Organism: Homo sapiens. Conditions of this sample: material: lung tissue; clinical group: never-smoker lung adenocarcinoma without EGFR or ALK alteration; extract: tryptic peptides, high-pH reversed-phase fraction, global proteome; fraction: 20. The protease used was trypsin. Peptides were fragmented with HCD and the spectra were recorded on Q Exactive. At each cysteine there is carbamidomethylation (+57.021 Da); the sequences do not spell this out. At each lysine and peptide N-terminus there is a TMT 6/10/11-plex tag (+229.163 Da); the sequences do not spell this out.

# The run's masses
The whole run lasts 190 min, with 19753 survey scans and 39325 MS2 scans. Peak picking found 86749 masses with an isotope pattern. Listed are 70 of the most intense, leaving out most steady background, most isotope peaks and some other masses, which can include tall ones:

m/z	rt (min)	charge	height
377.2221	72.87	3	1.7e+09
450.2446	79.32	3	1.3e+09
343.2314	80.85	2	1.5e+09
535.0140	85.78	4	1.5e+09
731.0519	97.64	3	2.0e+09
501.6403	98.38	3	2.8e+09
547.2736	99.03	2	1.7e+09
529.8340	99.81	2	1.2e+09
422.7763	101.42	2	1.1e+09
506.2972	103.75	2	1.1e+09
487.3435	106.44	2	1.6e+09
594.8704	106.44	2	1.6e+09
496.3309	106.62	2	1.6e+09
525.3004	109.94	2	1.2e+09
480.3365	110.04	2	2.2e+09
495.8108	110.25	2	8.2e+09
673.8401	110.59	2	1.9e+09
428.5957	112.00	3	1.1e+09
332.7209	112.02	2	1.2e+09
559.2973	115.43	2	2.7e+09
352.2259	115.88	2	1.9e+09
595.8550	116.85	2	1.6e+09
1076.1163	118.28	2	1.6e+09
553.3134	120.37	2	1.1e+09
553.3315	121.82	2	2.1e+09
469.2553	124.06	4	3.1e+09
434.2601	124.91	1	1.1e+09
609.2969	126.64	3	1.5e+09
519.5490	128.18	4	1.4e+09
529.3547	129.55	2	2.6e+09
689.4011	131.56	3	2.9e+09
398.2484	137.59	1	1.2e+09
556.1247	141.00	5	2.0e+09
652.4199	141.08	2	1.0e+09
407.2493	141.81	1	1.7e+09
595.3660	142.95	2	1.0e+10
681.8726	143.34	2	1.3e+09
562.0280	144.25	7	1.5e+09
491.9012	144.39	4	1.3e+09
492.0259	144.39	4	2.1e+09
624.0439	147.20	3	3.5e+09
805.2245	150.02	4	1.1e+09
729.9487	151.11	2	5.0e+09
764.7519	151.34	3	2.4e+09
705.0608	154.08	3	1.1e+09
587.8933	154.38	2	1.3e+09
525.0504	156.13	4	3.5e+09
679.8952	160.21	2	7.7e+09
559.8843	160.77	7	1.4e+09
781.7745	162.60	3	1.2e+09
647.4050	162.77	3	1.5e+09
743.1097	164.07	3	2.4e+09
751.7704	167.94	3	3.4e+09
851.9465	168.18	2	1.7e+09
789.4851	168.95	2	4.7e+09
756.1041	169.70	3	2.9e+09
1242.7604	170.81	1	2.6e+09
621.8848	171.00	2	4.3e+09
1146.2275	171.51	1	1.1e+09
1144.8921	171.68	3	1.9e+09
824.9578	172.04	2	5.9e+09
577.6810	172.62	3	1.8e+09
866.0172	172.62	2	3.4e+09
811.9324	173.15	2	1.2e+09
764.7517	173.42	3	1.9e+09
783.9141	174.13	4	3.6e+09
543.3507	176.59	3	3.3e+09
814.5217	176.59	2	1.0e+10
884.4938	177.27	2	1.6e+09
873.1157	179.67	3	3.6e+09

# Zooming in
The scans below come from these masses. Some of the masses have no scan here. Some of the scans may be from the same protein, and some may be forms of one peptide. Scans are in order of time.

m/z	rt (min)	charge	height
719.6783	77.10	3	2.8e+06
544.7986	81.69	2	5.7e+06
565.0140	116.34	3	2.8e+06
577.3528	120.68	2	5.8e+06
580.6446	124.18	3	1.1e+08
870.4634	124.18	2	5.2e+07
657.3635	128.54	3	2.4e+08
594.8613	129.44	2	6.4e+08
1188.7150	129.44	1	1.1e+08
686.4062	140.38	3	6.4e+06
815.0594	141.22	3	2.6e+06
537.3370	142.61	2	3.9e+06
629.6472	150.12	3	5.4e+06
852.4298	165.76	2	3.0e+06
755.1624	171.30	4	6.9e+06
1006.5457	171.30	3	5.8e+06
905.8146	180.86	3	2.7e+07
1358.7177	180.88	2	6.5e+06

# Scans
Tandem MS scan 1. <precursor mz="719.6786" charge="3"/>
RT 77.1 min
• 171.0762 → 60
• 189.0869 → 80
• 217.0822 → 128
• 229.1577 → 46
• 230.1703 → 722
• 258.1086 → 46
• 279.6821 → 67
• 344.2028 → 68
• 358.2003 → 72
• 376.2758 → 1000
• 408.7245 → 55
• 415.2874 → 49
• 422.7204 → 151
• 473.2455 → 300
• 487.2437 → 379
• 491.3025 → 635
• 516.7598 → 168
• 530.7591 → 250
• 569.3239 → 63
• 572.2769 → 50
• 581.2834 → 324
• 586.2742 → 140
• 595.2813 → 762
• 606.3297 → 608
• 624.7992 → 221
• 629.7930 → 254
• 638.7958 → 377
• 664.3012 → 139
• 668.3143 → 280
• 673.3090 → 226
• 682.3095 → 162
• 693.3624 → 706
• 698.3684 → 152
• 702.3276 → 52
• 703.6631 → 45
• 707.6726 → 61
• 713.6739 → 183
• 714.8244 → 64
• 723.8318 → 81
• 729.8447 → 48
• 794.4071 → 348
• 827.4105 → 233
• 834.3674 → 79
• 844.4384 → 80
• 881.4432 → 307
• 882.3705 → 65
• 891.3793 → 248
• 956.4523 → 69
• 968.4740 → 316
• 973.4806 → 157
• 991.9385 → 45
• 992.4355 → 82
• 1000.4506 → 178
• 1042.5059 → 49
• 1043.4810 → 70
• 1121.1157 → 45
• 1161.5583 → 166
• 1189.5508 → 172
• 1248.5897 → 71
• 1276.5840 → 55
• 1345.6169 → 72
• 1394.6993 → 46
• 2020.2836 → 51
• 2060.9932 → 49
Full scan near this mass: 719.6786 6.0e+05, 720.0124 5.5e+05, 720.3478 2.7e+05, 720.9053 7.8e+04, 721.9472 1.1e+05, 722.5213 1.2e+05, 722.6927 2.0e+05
Peptide matches: unidentified

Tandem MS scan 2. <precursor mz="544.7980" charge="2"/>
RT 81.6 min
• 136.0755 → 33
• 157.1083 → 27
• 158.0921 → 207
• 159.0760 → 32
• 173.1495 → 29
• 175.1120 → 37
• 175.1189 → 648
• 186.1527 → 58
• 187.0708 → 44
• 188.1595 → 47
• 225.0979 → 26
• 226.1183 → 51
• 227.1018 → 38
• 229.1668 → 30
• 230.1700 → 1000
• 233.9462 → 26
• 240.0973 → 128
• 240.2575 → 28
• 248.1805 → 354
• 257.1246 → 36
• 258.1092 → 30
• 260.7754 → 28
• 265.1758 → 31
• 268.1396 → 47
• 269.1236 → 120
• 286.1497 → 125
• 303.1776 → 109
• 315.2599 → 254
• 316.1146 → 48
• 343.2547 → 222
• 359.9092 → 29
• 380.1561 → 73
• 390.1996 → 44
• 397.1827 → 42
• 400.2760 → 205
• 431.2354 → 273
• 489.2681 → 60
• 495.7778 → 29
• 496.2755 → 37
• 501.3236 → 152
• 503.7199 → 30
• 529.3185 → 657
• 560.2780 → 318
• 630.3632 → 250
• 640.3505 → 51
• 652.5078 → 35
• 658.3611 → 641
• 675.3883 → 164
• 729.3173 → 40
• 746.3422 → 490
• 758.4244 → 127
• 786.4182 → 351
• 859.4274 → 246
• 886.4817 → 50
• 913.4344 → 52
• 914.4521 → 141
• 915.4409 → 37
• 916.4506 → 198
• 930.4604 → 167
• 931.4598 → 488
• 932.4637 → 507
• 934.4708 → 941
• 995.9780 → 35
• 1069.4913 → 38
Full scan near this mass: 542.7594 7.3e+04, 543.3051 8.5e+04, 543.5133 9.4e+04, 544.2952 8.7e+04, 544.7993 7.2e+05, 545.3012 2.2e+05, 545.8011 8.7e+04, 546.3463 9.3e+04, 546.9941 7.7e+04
Peptide matches:
1. LGEEQQR, secure
Source protein: Probable E3 ubiquitin-protein ligase IRF2BPL (IRF2BPL, Q9H1B7)
Peak annotations: 175.12 = y1; 303.18 = y2; 431.24 = y3; 560.28 = y4; 746.34 = y6; 343.25 = b1; 400.28 = b2; 529.32 = b3; 658.36 = b4; 786.42 = b5; 157.11 = y1-H2O; 158.09 = y1-NH3; 286.15 = y2-NH3; 729.32 = y6-NH3; 640.35 = b4-H2O; 315.26 = a1; 501.32 = a3; 630.36 = a4; 758.42 = a5; 159.08 = int. GE-CO; 187.07 = int. GE; 240.10 = int. EQ-H2O; 257.12 = int. QQ; 258.11 = int. EQ; 316.11 = int. GEE; 230.17 = intact tag

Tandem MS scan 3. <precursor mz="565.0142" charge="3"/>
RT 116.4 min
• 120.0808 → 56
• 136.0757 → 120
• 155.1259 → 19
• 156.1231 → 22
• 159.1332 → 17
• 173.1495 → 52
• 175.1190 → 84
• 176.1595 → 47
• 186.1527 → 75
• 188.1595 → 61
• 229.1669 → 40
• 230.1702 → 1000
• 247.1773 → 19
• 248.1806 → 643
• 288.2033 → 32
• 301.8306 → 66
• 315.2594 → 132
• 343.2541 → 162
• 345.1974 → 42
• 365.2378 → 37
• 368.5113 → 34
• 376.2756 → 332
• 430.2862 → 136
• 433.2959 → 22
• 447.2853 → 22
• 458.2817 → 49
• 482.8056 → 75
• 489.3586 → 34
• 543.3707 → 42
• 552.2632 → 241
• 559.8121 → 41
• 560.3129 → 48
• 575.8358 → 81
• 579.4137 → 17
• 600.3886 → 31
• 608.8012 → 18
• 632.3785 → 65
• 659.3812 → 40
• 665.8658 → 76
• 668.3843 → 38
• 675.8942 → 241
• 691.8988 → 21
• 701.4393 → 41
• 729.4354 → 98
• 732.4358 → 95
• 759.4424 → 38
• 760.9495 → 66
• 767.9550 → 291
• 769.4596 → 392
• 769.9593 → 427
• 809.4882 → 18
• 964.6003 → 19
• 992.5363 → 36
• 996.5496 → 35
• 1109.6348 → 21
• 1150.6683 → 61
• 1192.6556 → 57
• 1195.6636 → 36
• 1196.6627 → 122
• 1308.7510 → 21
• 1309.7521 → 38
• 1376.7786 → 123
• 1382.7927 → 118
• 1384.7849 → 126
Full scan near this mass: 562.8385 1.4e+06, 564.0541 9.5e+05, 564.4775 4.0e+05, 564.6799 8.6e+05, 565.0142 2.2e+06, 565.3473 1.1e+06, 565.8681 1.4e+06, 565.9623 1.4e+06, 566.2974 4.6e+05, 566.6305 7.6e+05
Peptide matches:
1. ISLGEACKK, secure
Source protein: Complement C3 (C3, P01024)
Peak annotations: 376.28 = y1; 447.29 = y3^2; 964.60 = y4; 482.81 = y4^2; 1150.67 = y6; 575.84 = y6^2; 632.38 = y7^2; 675.89 = y8^2; 343.25 = b1; 430.29 = b2; 543.37 = b3; 600.39 = b4; 729.44 = b5; 659.38 = b8^2; 315.26 = a1; 701.44 = a5; 230.17 = intact tag

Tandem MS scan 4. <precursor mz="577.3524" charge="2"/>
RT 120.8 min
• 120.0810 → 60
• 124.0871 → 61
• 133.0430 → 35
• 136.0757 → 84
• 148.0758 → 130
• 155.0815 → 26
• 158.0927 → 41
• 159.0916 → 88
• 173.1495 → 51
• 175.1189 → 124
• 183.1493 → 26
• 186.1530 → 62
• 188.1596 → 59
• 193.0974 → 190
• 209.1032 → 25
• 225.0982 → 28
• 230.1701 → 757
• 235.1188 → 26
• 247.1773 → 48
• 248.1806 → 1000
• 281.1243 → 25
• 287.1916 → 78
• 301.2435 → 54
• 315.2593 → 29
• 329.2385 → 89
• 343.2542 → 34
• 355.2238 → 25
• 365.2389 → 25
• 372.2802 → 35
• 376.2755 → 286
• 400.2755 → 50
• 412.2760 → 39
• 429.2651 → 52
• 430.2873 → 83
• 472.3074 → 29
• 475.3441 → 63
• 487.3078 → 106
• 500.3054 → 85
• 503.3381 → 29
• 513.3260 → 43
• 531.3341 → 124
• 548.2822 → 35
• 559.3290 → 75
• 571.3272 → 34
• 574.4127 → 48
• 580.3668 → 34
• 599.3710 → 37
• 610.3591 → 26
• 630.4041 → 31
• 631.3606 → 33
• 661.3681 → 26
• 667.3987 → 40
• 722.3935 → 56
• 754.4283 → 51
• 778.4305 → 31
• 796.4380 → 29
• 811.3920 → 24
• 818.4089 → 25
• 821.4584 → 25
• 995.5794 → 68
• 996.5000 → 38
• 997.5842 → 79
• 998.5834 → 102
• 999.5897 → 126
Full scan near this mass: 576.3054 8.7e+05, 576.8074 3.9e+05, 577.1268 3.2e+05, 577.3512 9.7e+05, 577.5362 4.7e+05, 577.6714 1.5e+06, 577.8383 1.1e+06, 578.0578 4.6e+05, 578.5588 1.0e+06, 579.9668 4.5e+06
Peptide matches:
1. GLSSGFK, probable
Source protein: Probable E3 ubiquitin-protein ligase IRF2BPL (IRF2BPL, Q9H1B7)
Peak annotations: 376.28 = y1; 580.37 = y3; 667.40 = y4; 754.43 = y5; 287.19 = b1; 400.28 = b2; 487.31 = b3; 631.36 = b5; 778.43 = b6; 372.28 = a2; 120.08 = imm. F; 230.17 = intact tag

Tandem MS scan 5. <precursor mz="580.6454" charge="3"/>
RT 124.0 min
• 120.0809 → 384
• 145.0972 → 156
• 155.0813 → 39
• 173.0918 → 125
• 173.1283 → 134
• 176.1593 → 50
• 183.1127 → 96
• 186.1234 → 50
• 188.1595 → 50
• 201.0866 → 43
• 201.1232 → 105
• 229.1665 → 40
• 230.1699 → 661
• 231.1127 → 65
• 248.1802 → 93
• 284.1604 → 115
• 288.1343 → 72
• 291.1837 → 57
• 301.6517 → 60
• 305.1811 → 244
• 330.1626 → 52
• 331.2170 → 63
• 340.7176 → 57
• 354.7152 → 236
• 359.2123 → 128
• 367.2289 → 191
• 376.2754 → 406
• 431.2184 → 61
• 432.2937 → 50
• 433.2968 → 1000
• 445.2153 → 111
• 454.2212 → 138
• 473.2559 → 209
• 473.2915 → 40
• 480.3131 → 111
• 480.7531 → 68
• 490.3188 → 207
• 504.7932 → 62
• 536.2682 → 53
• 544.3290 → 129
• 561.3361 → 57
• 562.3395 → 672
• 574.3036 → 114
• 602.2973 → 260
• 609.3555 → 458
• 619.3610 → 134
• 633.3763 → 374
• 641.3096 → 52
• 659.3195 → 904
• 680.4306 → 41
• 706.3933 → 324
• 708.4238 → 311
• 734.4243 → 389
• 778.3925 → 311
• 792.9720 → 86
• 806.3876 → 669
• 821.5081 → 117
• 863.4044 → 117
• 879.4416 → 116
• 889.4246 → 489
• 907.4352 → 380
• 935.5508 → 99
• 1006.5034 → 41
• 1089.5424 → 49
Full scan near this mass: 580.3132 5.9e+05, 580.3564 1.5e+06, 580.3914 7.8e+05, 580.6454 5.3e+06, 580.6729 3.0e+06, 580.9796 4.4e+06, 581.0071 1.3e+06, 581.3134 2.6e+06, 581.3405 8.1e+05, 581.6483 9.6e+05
Peptide matches:
1. ENEGFTVTAEGK, secure
Source protein: Complement C3 (C3, P01024)
Peak annotations: 376.28 = y1; 433.30 = y2; 562.34 = y3; 633.38 = y4; 734.42 = y5; 359.21 = b1; 473.26 = b2; 602.30 = b3; 659.32 = b4; 806.39 = b5; 907.44 = b6; 1006.50 = b7; 544.33 = y3-H2O; 641.31 = b4-H2O; 889.42 = b6-H2O; 1089.54 = b8-H2O; 331.22 = a1; 574.30 = a3; 778.39 = a5; 879.44 = a6; 145.10 = int. TA-CO; 155.08 = int. TA-H2O; 173.09 = int. TA; 173.13 = int. TV-CO; 183.11 = int. TV-H2O; 201.09 = int. AE; 201.12 = int. TV; 120.08 = imm. F; 230.17 = intact tag
Probably mixed in: HLEVLNVSENK/3 at m/z 580.67, with 480.31 = b2; 490.32 = y2; 609.36 = b3; 619.36 = y3; 706.39 = y4; 708.42 = b4; 821.51 = b5; 935.55 = b6

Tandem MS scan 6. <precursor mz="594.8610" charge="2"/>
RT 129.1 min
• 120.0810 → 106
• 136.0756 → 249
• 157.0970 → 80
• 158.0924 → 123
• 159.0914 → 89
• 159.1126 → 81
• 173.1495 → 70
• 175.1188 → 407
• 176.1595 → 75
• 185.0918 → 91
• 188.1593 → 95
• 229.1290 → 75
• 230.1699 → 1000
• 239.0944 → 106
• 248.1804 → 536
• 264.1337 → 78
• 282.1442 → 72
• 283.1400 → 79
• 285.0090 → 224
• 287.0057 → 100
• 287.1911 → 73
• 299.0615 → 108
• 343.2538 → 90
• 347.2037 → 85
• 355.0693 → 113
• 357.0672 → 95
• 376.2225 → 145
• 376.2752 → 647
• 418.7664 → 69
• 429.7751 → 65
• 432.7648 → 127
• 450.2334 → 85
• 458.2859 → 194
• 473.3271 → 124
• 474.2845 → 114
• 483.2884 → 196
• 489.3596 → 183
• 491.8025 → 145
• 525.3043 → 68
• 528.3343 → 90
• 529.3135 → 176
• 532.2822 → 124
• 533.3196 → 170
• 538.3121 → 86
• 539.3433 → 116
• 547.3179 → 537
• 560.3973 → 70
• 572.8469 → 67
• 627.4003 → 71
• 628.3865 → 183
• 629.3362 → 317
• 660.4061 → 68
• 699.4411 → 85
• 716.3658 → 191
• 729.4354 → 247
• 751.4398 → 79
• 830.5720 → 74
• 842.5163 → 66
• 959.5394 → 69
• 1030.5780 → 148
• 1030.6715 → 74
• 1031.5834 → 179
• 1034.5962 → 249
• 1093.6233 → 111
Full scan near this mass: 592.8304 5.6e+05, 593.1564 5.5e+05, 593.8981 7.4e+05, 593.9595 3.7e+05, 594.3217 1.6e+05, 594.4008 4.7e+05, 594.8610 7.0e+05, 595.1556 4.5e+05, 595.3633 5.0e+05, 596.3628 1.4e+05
Peptide matches:
1. GLEVTITAR, probable
Source protein: Complement C3 (C3, P01024)
Peak annotations: 175.12 = y1; 347.20 = y3; 660.41 = y6; 287.19 = b1; 529.31 = b3; 628.39 = b4; 729.44 = b5; 842.52 = b6; 158.09 = y1-NH3; 229.13 = y2-NH3; 230.17 = intact tag

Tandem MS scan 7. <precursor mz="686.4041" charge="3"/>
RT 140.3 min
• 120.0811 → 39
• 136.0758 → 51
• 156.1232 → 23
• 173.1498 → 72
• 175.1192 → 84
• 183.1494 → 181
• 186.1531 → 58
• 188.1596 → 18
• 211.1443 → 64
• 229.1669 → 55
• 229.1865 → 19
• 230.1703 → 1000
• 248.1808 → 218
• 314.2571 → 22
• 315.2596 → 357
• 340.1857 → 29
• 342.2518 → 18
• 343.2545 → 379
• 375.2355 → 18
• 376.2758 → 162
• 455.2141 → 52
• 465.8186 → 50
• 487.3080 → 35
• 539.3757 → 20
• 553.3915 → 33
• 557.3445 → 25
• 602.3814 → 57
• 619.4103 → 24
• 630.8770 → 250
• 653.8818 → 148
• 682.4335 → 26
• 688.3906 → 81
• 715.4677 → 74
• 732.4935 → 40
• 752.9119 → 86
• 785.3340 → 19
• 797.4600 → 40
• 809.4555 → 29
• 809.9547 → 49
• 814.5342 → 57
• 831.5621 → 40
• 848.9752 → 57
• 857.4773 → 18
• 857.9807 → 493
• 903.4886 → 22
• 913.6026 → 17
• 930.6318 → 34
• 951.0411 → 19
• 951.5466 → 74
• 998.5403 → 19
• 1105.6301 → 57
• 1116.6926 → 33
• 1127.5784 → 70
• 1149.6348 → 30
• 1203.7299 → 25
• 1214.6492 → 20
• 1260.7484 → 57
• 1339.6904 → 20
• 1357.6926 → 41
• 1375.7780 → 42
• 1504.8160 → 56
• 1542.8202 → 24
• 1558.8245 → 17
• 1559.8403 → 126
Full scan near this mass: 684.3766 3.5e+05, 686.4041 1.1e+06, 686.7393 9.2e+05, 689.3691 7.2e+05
Peptide matches:
1. IPIEDGSGEVVLSRK, secure
Source protein: Complement C3 (C3, P01024)
Peak annotations: 376.28 = y1; 619.41 = y3; 732.49 = y4; 831.56 = y5; 930.63 = y6; 465.82 = y6^2; 1116.69 = y8; 1203.73 = y9; 1260.75 = y10; 630.88 = y10^2; 1375.78 = y11; 688.39 = y11^2; 1504.82 = y12; 752.91 = y12^2; 809.46 = y13^2; 857.98 = y14^2; 343.25 = b1; 553.39 = b3; 682.43 = b4; 797.46 = b5; 998.54 = b8; 1127.58 = b9; 602.38 = y3-NH3; 715.47 = y4-NH3; 814.53 = y5-NH3; 913.60 = y6-NH3; 848.98 = y14-H2O^2; 315.26 = a1; 183.15 = int. PI-CO; 211.14 = int. PI; 340.19 = int. PIE; 455.21 = int. PIED; 230.17 = intact tag; 809.95 = y13^2+i

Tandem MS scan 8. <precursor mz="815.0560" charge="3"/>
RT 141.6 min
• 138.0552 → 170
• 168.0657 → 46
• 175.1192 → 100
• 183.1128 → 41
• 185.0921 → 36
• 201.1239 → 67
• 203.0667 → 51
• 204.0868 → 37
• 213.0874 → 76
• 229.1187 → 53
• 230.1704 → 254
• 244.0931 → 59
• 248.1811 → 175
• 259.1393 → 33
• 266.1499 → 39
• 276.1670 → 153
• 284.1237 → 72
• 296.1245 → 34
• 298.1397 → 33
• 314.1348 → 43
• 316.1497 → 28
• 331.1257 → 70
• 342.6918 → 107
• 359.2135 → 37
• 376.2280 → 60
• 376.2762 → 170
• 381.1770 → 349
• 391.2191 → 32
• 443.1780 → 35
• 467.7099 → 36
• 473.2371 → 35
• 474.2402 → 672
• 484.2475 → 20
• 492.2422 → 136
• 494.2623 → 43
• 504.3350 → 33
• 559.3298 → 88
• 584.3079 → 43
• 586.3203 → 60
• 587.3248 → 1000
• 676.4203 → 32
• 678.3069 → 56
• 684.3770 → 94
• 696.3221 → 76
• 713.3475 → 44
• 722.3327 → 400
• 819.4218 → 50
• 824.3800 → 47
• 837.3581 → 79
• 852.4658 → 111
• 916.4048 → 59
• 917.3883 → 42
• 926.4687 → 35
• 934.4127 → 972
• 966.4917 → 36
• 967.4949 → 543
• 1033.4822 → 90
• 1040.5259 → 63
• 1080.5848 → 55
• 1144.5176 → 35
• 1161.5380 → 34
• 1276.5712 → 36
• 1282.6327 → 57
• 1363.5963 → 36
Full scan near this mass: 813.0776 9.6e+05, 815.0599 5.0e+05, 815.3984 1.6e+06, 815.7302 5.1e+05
Peptide matches:
1. EDIPPADLSDQVPDTESETR, probable
Source protein: Complement C3 (C3, P01024)
Peak annotations: 175.12 = y1; 276.17 = y2; 492.24 = y4; 722.33 = y6; 837.36 = y7; 934.41 = y8; 467.71 = y8^2; 1033.48 = y9; 1161.54 = y10; 1276.57 = y11; 1363.60 = y12; 359.21 = b1; 474.24 = b2; 587.32 = b3; 684.38 = b4; 852.47 = b6; 967.49 = b7; 1080.58 = b8; 1282.63 = b10; 259.14 = y2-NH3; 916.40 = y8-H2O; 917.39 = y8-NH3; 1144.52 = y10-NH3; 559.33 = a3; 183.11 = int. LS-H2O; 185.09 = int. PD-CO; 201.12 = int. LS; 203.07 = int. SD; 213.09 = int. PD; 229.12 = int. DI; 244.09 = int. DQ; 266.15 = int. PPA; 284.12 = int. PAD; 296.12 = int. PDT-H2O; 298.14 = int. DLS-H2O; 314.13 = int. PDT; 316.15 = int. DLS; 331.13 = int. SDQ; 381.18 = int. PPAD; 443.18 = int. PDTE; 494.26 = int. PPADL; 230.17 = intact tag

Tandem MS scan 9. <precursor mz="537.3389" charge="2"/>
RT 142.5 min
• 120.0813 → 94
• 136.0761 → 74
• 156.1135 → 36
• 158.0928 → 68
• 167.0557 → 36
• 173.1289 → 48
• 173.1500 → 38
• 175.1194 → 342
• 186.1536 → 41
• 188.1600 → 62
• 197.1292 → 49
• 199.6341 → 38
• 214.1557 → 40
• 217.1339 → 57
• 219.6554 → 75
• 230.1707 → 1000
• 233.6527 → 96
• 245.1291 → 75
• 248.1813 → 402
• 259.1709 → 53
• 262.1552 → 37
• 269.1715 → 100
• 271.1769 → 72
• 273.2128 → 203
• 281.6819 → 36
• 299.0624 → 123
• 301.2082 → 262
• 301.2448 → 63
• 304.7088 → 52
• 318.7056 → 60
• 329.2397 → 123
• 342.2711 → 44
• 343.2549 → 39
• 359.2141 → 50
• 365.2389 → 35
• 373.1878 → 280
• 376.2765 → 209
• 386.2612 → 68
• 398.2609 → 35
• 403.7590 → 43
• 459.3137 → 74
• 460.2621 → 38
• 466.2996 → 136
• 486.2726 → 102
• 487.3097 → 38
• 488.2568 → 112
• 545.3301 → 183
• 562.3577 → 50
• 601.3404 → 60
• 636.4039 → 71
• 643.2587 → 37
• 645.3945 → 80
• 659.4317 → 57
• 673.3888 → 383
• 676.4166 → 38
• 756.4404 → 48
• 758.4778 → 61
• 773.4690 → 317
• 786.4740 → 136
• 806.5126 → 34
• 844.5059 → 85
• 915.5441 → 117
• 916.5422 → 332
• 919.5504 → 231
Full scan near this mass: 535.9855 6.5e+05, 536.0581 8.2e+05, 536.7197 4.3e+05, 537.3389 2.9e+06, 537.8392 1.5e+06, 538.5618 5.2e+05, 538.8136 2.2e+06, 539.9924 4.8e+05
Peptide matches:
1. APFQIIR, secure
Source protein: N-acetyltaurine hydrolase (PTER, Q96BW5)
Peak annotations: 175.12 = y1; 676.42 = y5; 773.47 = y6; 301.21 = b1; 398.26 = b2; 545.33 = b3; 673.39 = b4; 786.47 = b5; 158.09 = y1-NH3; 271.18 = y2-NH3; 756.44 = y6-NH3; 273.21 = a1; 645.39 = a4; 758.48 = a5; 373.19 = int. PFQ; 486.27 = int. PFQI; 120.08 = imm. F; 230.17 = intact tag

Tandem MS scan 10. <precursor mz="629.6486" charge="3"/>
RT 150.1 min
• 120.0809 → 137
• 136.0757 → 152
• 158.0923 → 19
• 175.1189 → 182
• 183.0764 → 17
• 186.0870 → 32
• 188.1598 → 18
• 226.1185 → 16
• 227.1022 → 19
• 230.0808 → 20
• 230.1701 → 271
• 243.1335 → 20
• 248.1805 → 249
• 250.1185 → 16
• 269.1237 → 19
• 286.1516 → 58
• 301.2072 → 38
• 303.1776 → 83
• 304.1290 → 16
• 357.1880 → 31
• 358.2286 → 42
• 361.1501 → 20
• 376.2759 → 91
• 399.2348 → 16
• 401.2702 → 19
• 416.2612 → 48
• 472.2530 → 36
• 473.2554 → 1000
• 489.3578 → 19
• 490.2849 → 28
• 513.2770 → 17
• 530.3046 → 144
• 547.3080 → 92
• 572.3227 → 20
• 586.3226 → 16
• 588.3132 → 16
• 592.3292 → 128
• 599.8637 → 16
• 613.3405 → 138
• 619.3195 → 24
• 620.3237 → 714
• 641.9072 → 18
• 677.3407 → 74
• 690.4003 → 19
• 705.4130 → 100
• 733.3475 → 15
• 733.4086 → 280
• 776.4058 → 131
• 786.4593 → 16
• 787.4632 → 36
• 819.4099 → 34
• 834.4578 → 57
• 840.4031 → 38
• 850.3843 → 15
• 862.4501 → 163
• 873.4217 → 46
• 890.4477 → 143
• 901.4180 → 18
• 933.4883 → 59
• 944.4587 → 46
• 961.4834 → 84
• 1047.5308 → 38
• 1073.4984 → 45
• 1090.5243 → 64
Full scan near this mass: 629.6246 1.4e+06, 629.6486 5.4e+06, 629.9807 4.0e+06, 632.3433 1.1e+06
Peptide matches:
1. AGDFLEANYM(+15.99)NLQR, secure
Source protein: Complement C3 (C3, P01024)
Peak annotations: 175.12 = y1; 303.18 = y2; 416.26 = y3; 530.30 = y4; 677.34 = y5; 840.40 = y6; 301.21 = b1; 358.23 = b2; 473.26 = b3; 620.32 = b4; 733.41 = b5; 862.45 = b6; 933.49 = b7; 1047.53 = b8; 158.09 = y1-NH3; 286.15 = y2-NH3; 399.23 = y3-NH3; 513.28 = y4-NH3; 613.34 = y5-CH4SO; 776.41 = y6-CH4SO; 890.45 = y7-CH4SO; 961.48 = y8-CH4SO; 1090.52 = y9-CH4SO; 592.33 = a4; 705.41 = a5; 834.46 = a6; 186.09 = int. AN; 243.13 = int. LE; 120.08 = imm. F; 136.08 = imm. Y; 230.17 = intact tag

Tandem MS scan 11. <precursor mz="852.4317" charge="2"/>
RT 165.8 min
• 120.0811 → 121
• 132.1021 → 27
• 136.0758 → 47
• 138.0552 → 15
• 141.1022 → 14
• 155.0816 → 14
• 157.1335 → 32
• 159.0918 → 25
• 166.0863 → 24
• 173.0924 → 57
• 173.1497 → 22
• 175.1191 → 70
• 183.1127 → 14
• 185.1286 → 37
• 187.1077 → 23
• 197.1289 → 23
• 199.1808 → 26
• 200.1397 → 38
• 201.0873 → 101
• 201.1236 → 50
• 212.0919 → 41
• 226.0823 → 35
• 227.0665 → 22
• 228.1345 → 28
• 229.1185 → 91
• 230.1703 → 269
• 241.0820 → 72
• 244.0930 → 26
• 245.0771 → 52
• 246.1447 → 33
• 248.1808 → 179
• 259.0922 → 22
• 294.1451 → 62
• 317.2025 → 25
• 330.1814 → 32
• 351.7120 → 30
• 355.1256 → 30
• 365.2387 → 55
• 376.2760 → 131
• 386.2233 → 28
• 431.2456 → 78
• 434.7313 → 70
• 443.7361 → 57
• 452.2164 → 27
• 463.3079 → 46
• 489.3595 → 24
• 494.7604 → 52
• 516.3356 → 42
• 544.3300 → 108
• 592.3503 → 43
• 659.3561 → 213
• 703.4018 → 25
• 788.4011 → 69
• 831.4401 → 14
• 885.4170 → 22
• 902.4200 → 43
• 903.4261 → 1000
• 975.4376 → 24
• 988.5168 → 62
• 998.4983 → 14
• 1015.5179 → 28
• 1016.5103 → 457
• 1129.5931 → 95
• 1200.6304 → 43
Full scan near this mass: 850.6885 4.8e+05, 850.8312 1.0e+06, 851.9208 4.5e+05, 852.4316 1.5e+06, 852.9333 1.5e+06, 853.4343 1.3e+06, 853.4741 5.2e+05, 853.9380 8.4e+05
Peptide matches:
1. SNLDEDIIAEENI, secure
Source protein: Complement C3 (C3, P01024)
Peak annotations: 132.10 = y1; 246.14 = y2; 317.20 = b1; 431.25 = b2; 544.33 = b3; 659.36 = b4; 788.40 = b5; 903.43 = b6; 1016.51 = b7; 1129.59 = b8; 1200.63 = b9; 228.13 = y2-H2O; 229.12 = y2-NH3; 885.42 = b6-H2O; 998.50 = b7-H2O; 516.34 = a3; 988.52 = a7; 157.13 = int. IA-CO; 173.09 = int. AE-CO; 185.13 = int. IA; 201.09 = int. AE; 226.08 = int. EN-H2O; 227.07 = int. DE-H2O; 241.08 = int. EE-H2O; 244.09 = int. EN; 245.08 = int. DE; 259.09 = int. EE; 230.17 = intact tag

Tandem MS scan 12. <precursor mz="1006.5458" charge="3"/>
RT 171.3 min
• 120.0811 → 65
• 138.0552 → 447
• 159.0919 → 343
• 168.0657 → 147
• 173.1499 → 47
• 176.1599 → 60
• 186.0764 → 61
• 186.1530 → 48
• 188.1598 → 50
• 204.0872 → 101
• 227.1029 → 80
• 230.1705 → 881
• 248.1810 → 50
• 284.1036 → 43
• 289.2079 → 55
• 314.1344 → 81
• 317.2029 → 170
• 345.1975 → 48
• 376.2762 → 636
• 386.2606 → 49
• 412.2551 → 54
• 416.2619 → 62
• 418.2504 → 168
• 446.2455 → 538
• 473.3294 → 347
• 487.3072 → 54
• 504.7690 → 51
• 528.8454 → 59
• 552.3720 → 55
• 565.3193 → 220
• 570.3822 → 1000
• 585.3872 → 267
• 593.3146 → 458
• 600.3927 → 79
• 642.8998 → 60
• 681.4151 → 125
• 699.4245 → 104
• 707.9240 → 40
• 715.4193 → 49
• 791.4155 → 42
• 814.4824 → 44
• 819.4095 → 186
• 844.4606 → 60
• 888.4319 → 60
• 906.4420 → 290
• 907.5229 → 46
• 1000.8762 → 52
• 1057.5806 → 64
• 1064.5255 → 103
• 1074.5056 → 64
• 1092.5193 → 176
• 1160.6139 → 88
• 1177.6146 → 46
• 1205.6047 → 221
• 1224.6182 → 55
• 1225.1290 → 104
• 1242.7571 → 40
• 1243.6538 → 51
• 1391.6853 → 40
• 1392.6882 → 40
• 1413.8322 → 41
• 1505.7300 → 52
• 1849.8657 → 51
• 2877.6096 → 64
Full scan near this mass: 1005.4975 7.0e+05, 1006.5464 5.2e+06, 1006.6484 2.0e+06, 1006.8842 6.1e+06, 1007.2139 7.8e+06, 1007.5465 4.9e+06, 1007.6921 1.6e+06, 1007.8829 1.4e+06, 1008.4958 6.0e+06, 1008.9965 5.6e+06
Peptide matches:
1. SEFPESWLWNVEDLKEPPK, secure
Source protein: Complement C3 (C3, P01024)
Peak annotations: 376.28 = y1; 473.33 = y2; 570.38 = y3; 699.42 = y4; 528.85 = y5^2; 585.39 = y6^2; 642.90 = y7^2; 1413.83 = y8; 317.20 = b1; 446.25 = b2; 593.31 = b3; 819.41 = b5; 906.44 = b6; 1092.52 = b7; 1205.60 = b8; 1391.69 = b9; 1505.73 = b10; 552.37 = y3-H2O; 681.42 = y4-H2O; 888.43 = b6-H2O; 1074.51 = b7-H2O; 289.21 = a1; 418.25 = a2; 565.32 = a3; 791.42 = a5; 1064.53 = a7; 1177.61 = a8; 1000.88 = prec-NH3^3; 227.10 = int. PE; 314.13 = int. PES; 487.31 = int. KE; 600.39 = int. LKE; 715.42 = int. EDLK; 120.08 = imm. F; 159.09 = imm. W; 230.17 = intact tag; 1392.69 = b9+i

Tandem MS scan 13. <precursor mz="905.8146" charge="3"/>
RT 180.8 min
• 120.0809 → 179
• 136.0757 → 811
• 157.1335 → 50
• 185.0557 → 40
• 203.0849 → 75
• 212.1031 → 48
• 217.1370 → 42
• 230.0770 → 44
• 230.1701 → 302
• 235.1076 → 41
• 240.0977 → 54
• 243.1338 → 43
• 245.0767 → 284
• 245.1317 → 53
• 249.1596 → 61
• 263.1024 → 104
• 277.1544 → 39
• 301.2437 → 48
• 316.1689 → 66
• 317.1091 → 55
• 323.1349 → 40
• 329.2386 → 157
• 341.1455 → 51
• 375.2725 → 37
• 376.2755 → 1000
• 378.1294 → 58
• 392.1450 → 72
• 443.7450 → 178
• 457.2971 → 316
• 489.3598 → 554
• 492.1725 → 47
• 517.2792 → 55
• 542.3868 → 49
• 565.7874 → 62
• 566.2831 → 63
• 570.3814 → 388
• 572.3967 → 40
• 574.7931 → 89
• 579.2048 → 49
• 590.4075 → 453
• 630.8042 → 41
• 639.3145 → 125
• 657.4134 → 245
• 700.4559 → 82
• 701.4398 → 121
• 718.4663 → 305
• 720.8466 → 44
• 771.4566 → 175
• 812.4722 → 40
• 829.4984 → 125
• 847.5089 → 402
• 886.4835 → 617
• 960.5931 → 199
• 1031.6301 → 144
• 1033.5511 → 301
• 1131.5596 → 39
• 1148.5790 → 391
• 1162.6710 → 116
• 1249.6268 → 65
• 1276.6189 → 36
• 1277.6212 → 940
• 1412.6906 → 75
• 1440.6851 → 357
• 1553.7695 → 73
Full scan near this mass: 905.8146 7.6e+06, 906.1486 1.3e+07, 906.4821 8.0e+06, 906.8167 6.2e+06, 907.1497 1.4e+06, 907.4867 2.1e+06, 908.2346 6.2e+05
Peptide matches:
1. VQLSNDFDEYIMAIEQTIK, secure
Source protein: Complement C3 (C3, P01024)
Peak annotations: 376.28 = y1; 489.36 = y2; 590.41 = y3; 718.47 = y4; 847.51 = y5; 960.59 = y6; 1031.63 = y7; 1162.67 = y8; 329.24 = b1; 457.30 = b2; 570.38 = b3; 657.41 = b4; 771.46 = b5; 886.48 = b6; 1033.55 = b7; 1148.58 = b8; 1277.62 = b9; 1440.69 = b10; 1553.77 = b11; 572.40 = y3-H2O; 700.46 = y4-H2O; 701.44 = y4-NH3; 829.50 = y5-H2O; 1131.56 = b8-NH3; 301.24 = a1; 542.39 = a3; 1249.63 = a9; 1412.69 = a10; 203.08 = int. MA; 217.14 = int. IM-CO; 230.08 = int. ND; 235.11 = int. DF-CO; 243.13 = int. IE; 245.08 = int. DE; 245.13 = int. IM; 249.16 = int. YI-CO; 263.10 = int. DF; 277.15 = int. YI; 316.17 = int. IMA; 317.11 = int. SND; 378.13 = int. DFD; 392.15 = int. FDE; 492.17 = int. NDFD; 120.08 = imm. F; 136.08 = imm. Y; 230.17 = intact tag

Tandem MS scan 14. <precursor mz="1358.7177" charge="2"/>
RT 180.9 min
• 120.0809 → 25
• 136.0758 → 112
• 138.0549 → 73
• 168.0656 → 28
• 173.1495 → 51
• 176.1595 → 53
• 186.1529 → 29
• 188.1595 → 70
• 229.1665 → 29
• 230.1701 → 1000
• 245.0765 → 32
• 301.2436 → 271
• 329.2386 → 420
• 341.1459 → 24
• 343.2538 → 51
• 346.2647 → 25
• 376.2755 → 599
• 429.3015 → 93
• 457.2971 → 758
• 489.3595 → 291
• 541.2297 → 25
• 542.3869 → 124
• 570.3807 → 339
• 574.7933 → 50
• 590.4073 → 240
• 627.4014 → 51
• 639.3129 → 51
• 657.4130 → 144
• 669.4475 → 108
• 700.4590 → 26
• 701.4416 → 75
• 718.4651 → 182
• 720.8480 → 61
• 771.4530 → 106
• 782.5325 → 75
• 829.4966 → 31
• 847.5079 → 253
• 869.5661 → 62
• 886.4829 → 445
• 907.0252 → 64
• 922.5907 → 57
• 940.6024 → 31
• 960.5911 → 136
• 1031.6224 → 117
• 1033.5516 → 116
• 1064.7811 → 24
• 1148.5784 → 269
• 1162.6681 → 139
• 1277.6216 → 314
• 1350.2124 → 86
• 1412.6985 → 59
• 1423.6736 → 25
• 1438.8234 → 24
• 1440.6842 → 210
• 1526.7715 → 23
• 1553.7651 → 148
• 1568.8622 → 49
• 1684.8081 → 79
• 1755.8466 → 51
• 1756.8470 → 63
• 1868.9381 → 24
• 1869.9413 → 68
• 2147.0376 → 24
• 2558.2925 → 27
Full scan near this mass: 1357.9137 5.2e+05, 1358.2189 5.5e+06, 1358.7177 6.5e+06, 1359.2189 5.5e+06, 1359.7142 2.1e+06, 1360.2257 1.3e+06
Peptide matches:
1. VQLSNDFDEYIMAIEQTIK via the M+1 peak, secure
Source protein: Complement C3 (C3, P01024)
Peak annotations: 376.28 = y1; 489.36 = y2; 590.41 = y3; 718.47 = y4; 847.51 = y5; 960.59 = y6; 1031.62 = y7; 1162.67 = y8; 1438.82 = y10; 329.24 = b1; 457.30 = b2; 570.38 = b3; 657.41 = b4; 771.45 = b5; 886.48 = b6; 1033.55 = b7; 1148.58 = b8; 1277.62 = b9; 1440.68 = b10; 1553.77 = b11; 1684.81 = b12; 1755.85 = b13; 1868.94 = b14; 700.46 = y4-H2O; 701.44 = y4-NH3; 829.50 = y5-H2O; 301.24 = a1; 429.30 = a2; 542.39 = a3; 245.08 = int. DE; 120.08 = imm. F; 136.08 = imm. Y; 230.17 = intact tag; 1756.85 = b13+i; 1869.94 = b14+i

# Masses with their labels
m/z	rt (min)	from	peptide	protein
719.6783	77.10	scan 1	unassigned	-
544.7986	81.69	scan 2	LGEEQQR	IRF2BPL
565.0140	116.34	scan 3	ISLGEACKK	C3
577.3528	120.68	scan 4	GLSSGFK	IRF2BPL
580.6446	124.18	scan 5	ENEGFTVTAEGK	C3
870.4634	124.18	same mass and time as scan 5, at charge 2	ENEGFTVTAEGK	C3
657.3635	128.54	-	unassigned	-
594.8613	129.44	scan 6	GLEVTITAR	C3
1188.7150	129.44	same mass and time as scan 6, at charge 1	GLEVTITAR	C3
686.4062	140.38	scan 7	IPIEDGSGEVVLSRK	C3
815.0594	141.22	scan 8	EDIPPADLSDQVPDTESETR	C3
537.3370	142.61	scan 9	APFQIIR	PTER
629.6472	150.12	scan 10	AGDFLEANYM(+15.99)NLQR	C3
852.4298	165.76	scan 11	SNLDEDIIAEENI	C3
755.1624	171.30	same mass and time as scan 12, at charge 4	SEFPESWLWNVEDLKEPPK	C3
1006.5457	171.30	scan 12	SEFPESWLWNVEDLKEPPK	C3
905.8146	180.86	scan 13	VQLSNDFDEYIMAIEQTIK	C3
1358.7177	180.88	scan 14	VQLSNDFDEYIMAIEQTIK via the M+1 peak	C3

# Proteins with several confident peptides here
- Scans 2 and 4: 2 peptides of Probable E3 ubiquitin-protein ligase IRF2BPL (IRF2BPL, Q9H1B7). These scans cover residues 452-458 and 560-566 of its 796 residues.
- Scans 3, 5, 6, 7, 8, 10, 11, 12, 13 and 14: 9 peptides of Complement C3 (C3, P01024). These scans cover residues 250-258, 291-305, 714-722, 749-761, 765-783, 960-979, 1172-1185, 1326-1337 and 1552-1570 of its 1663 residues.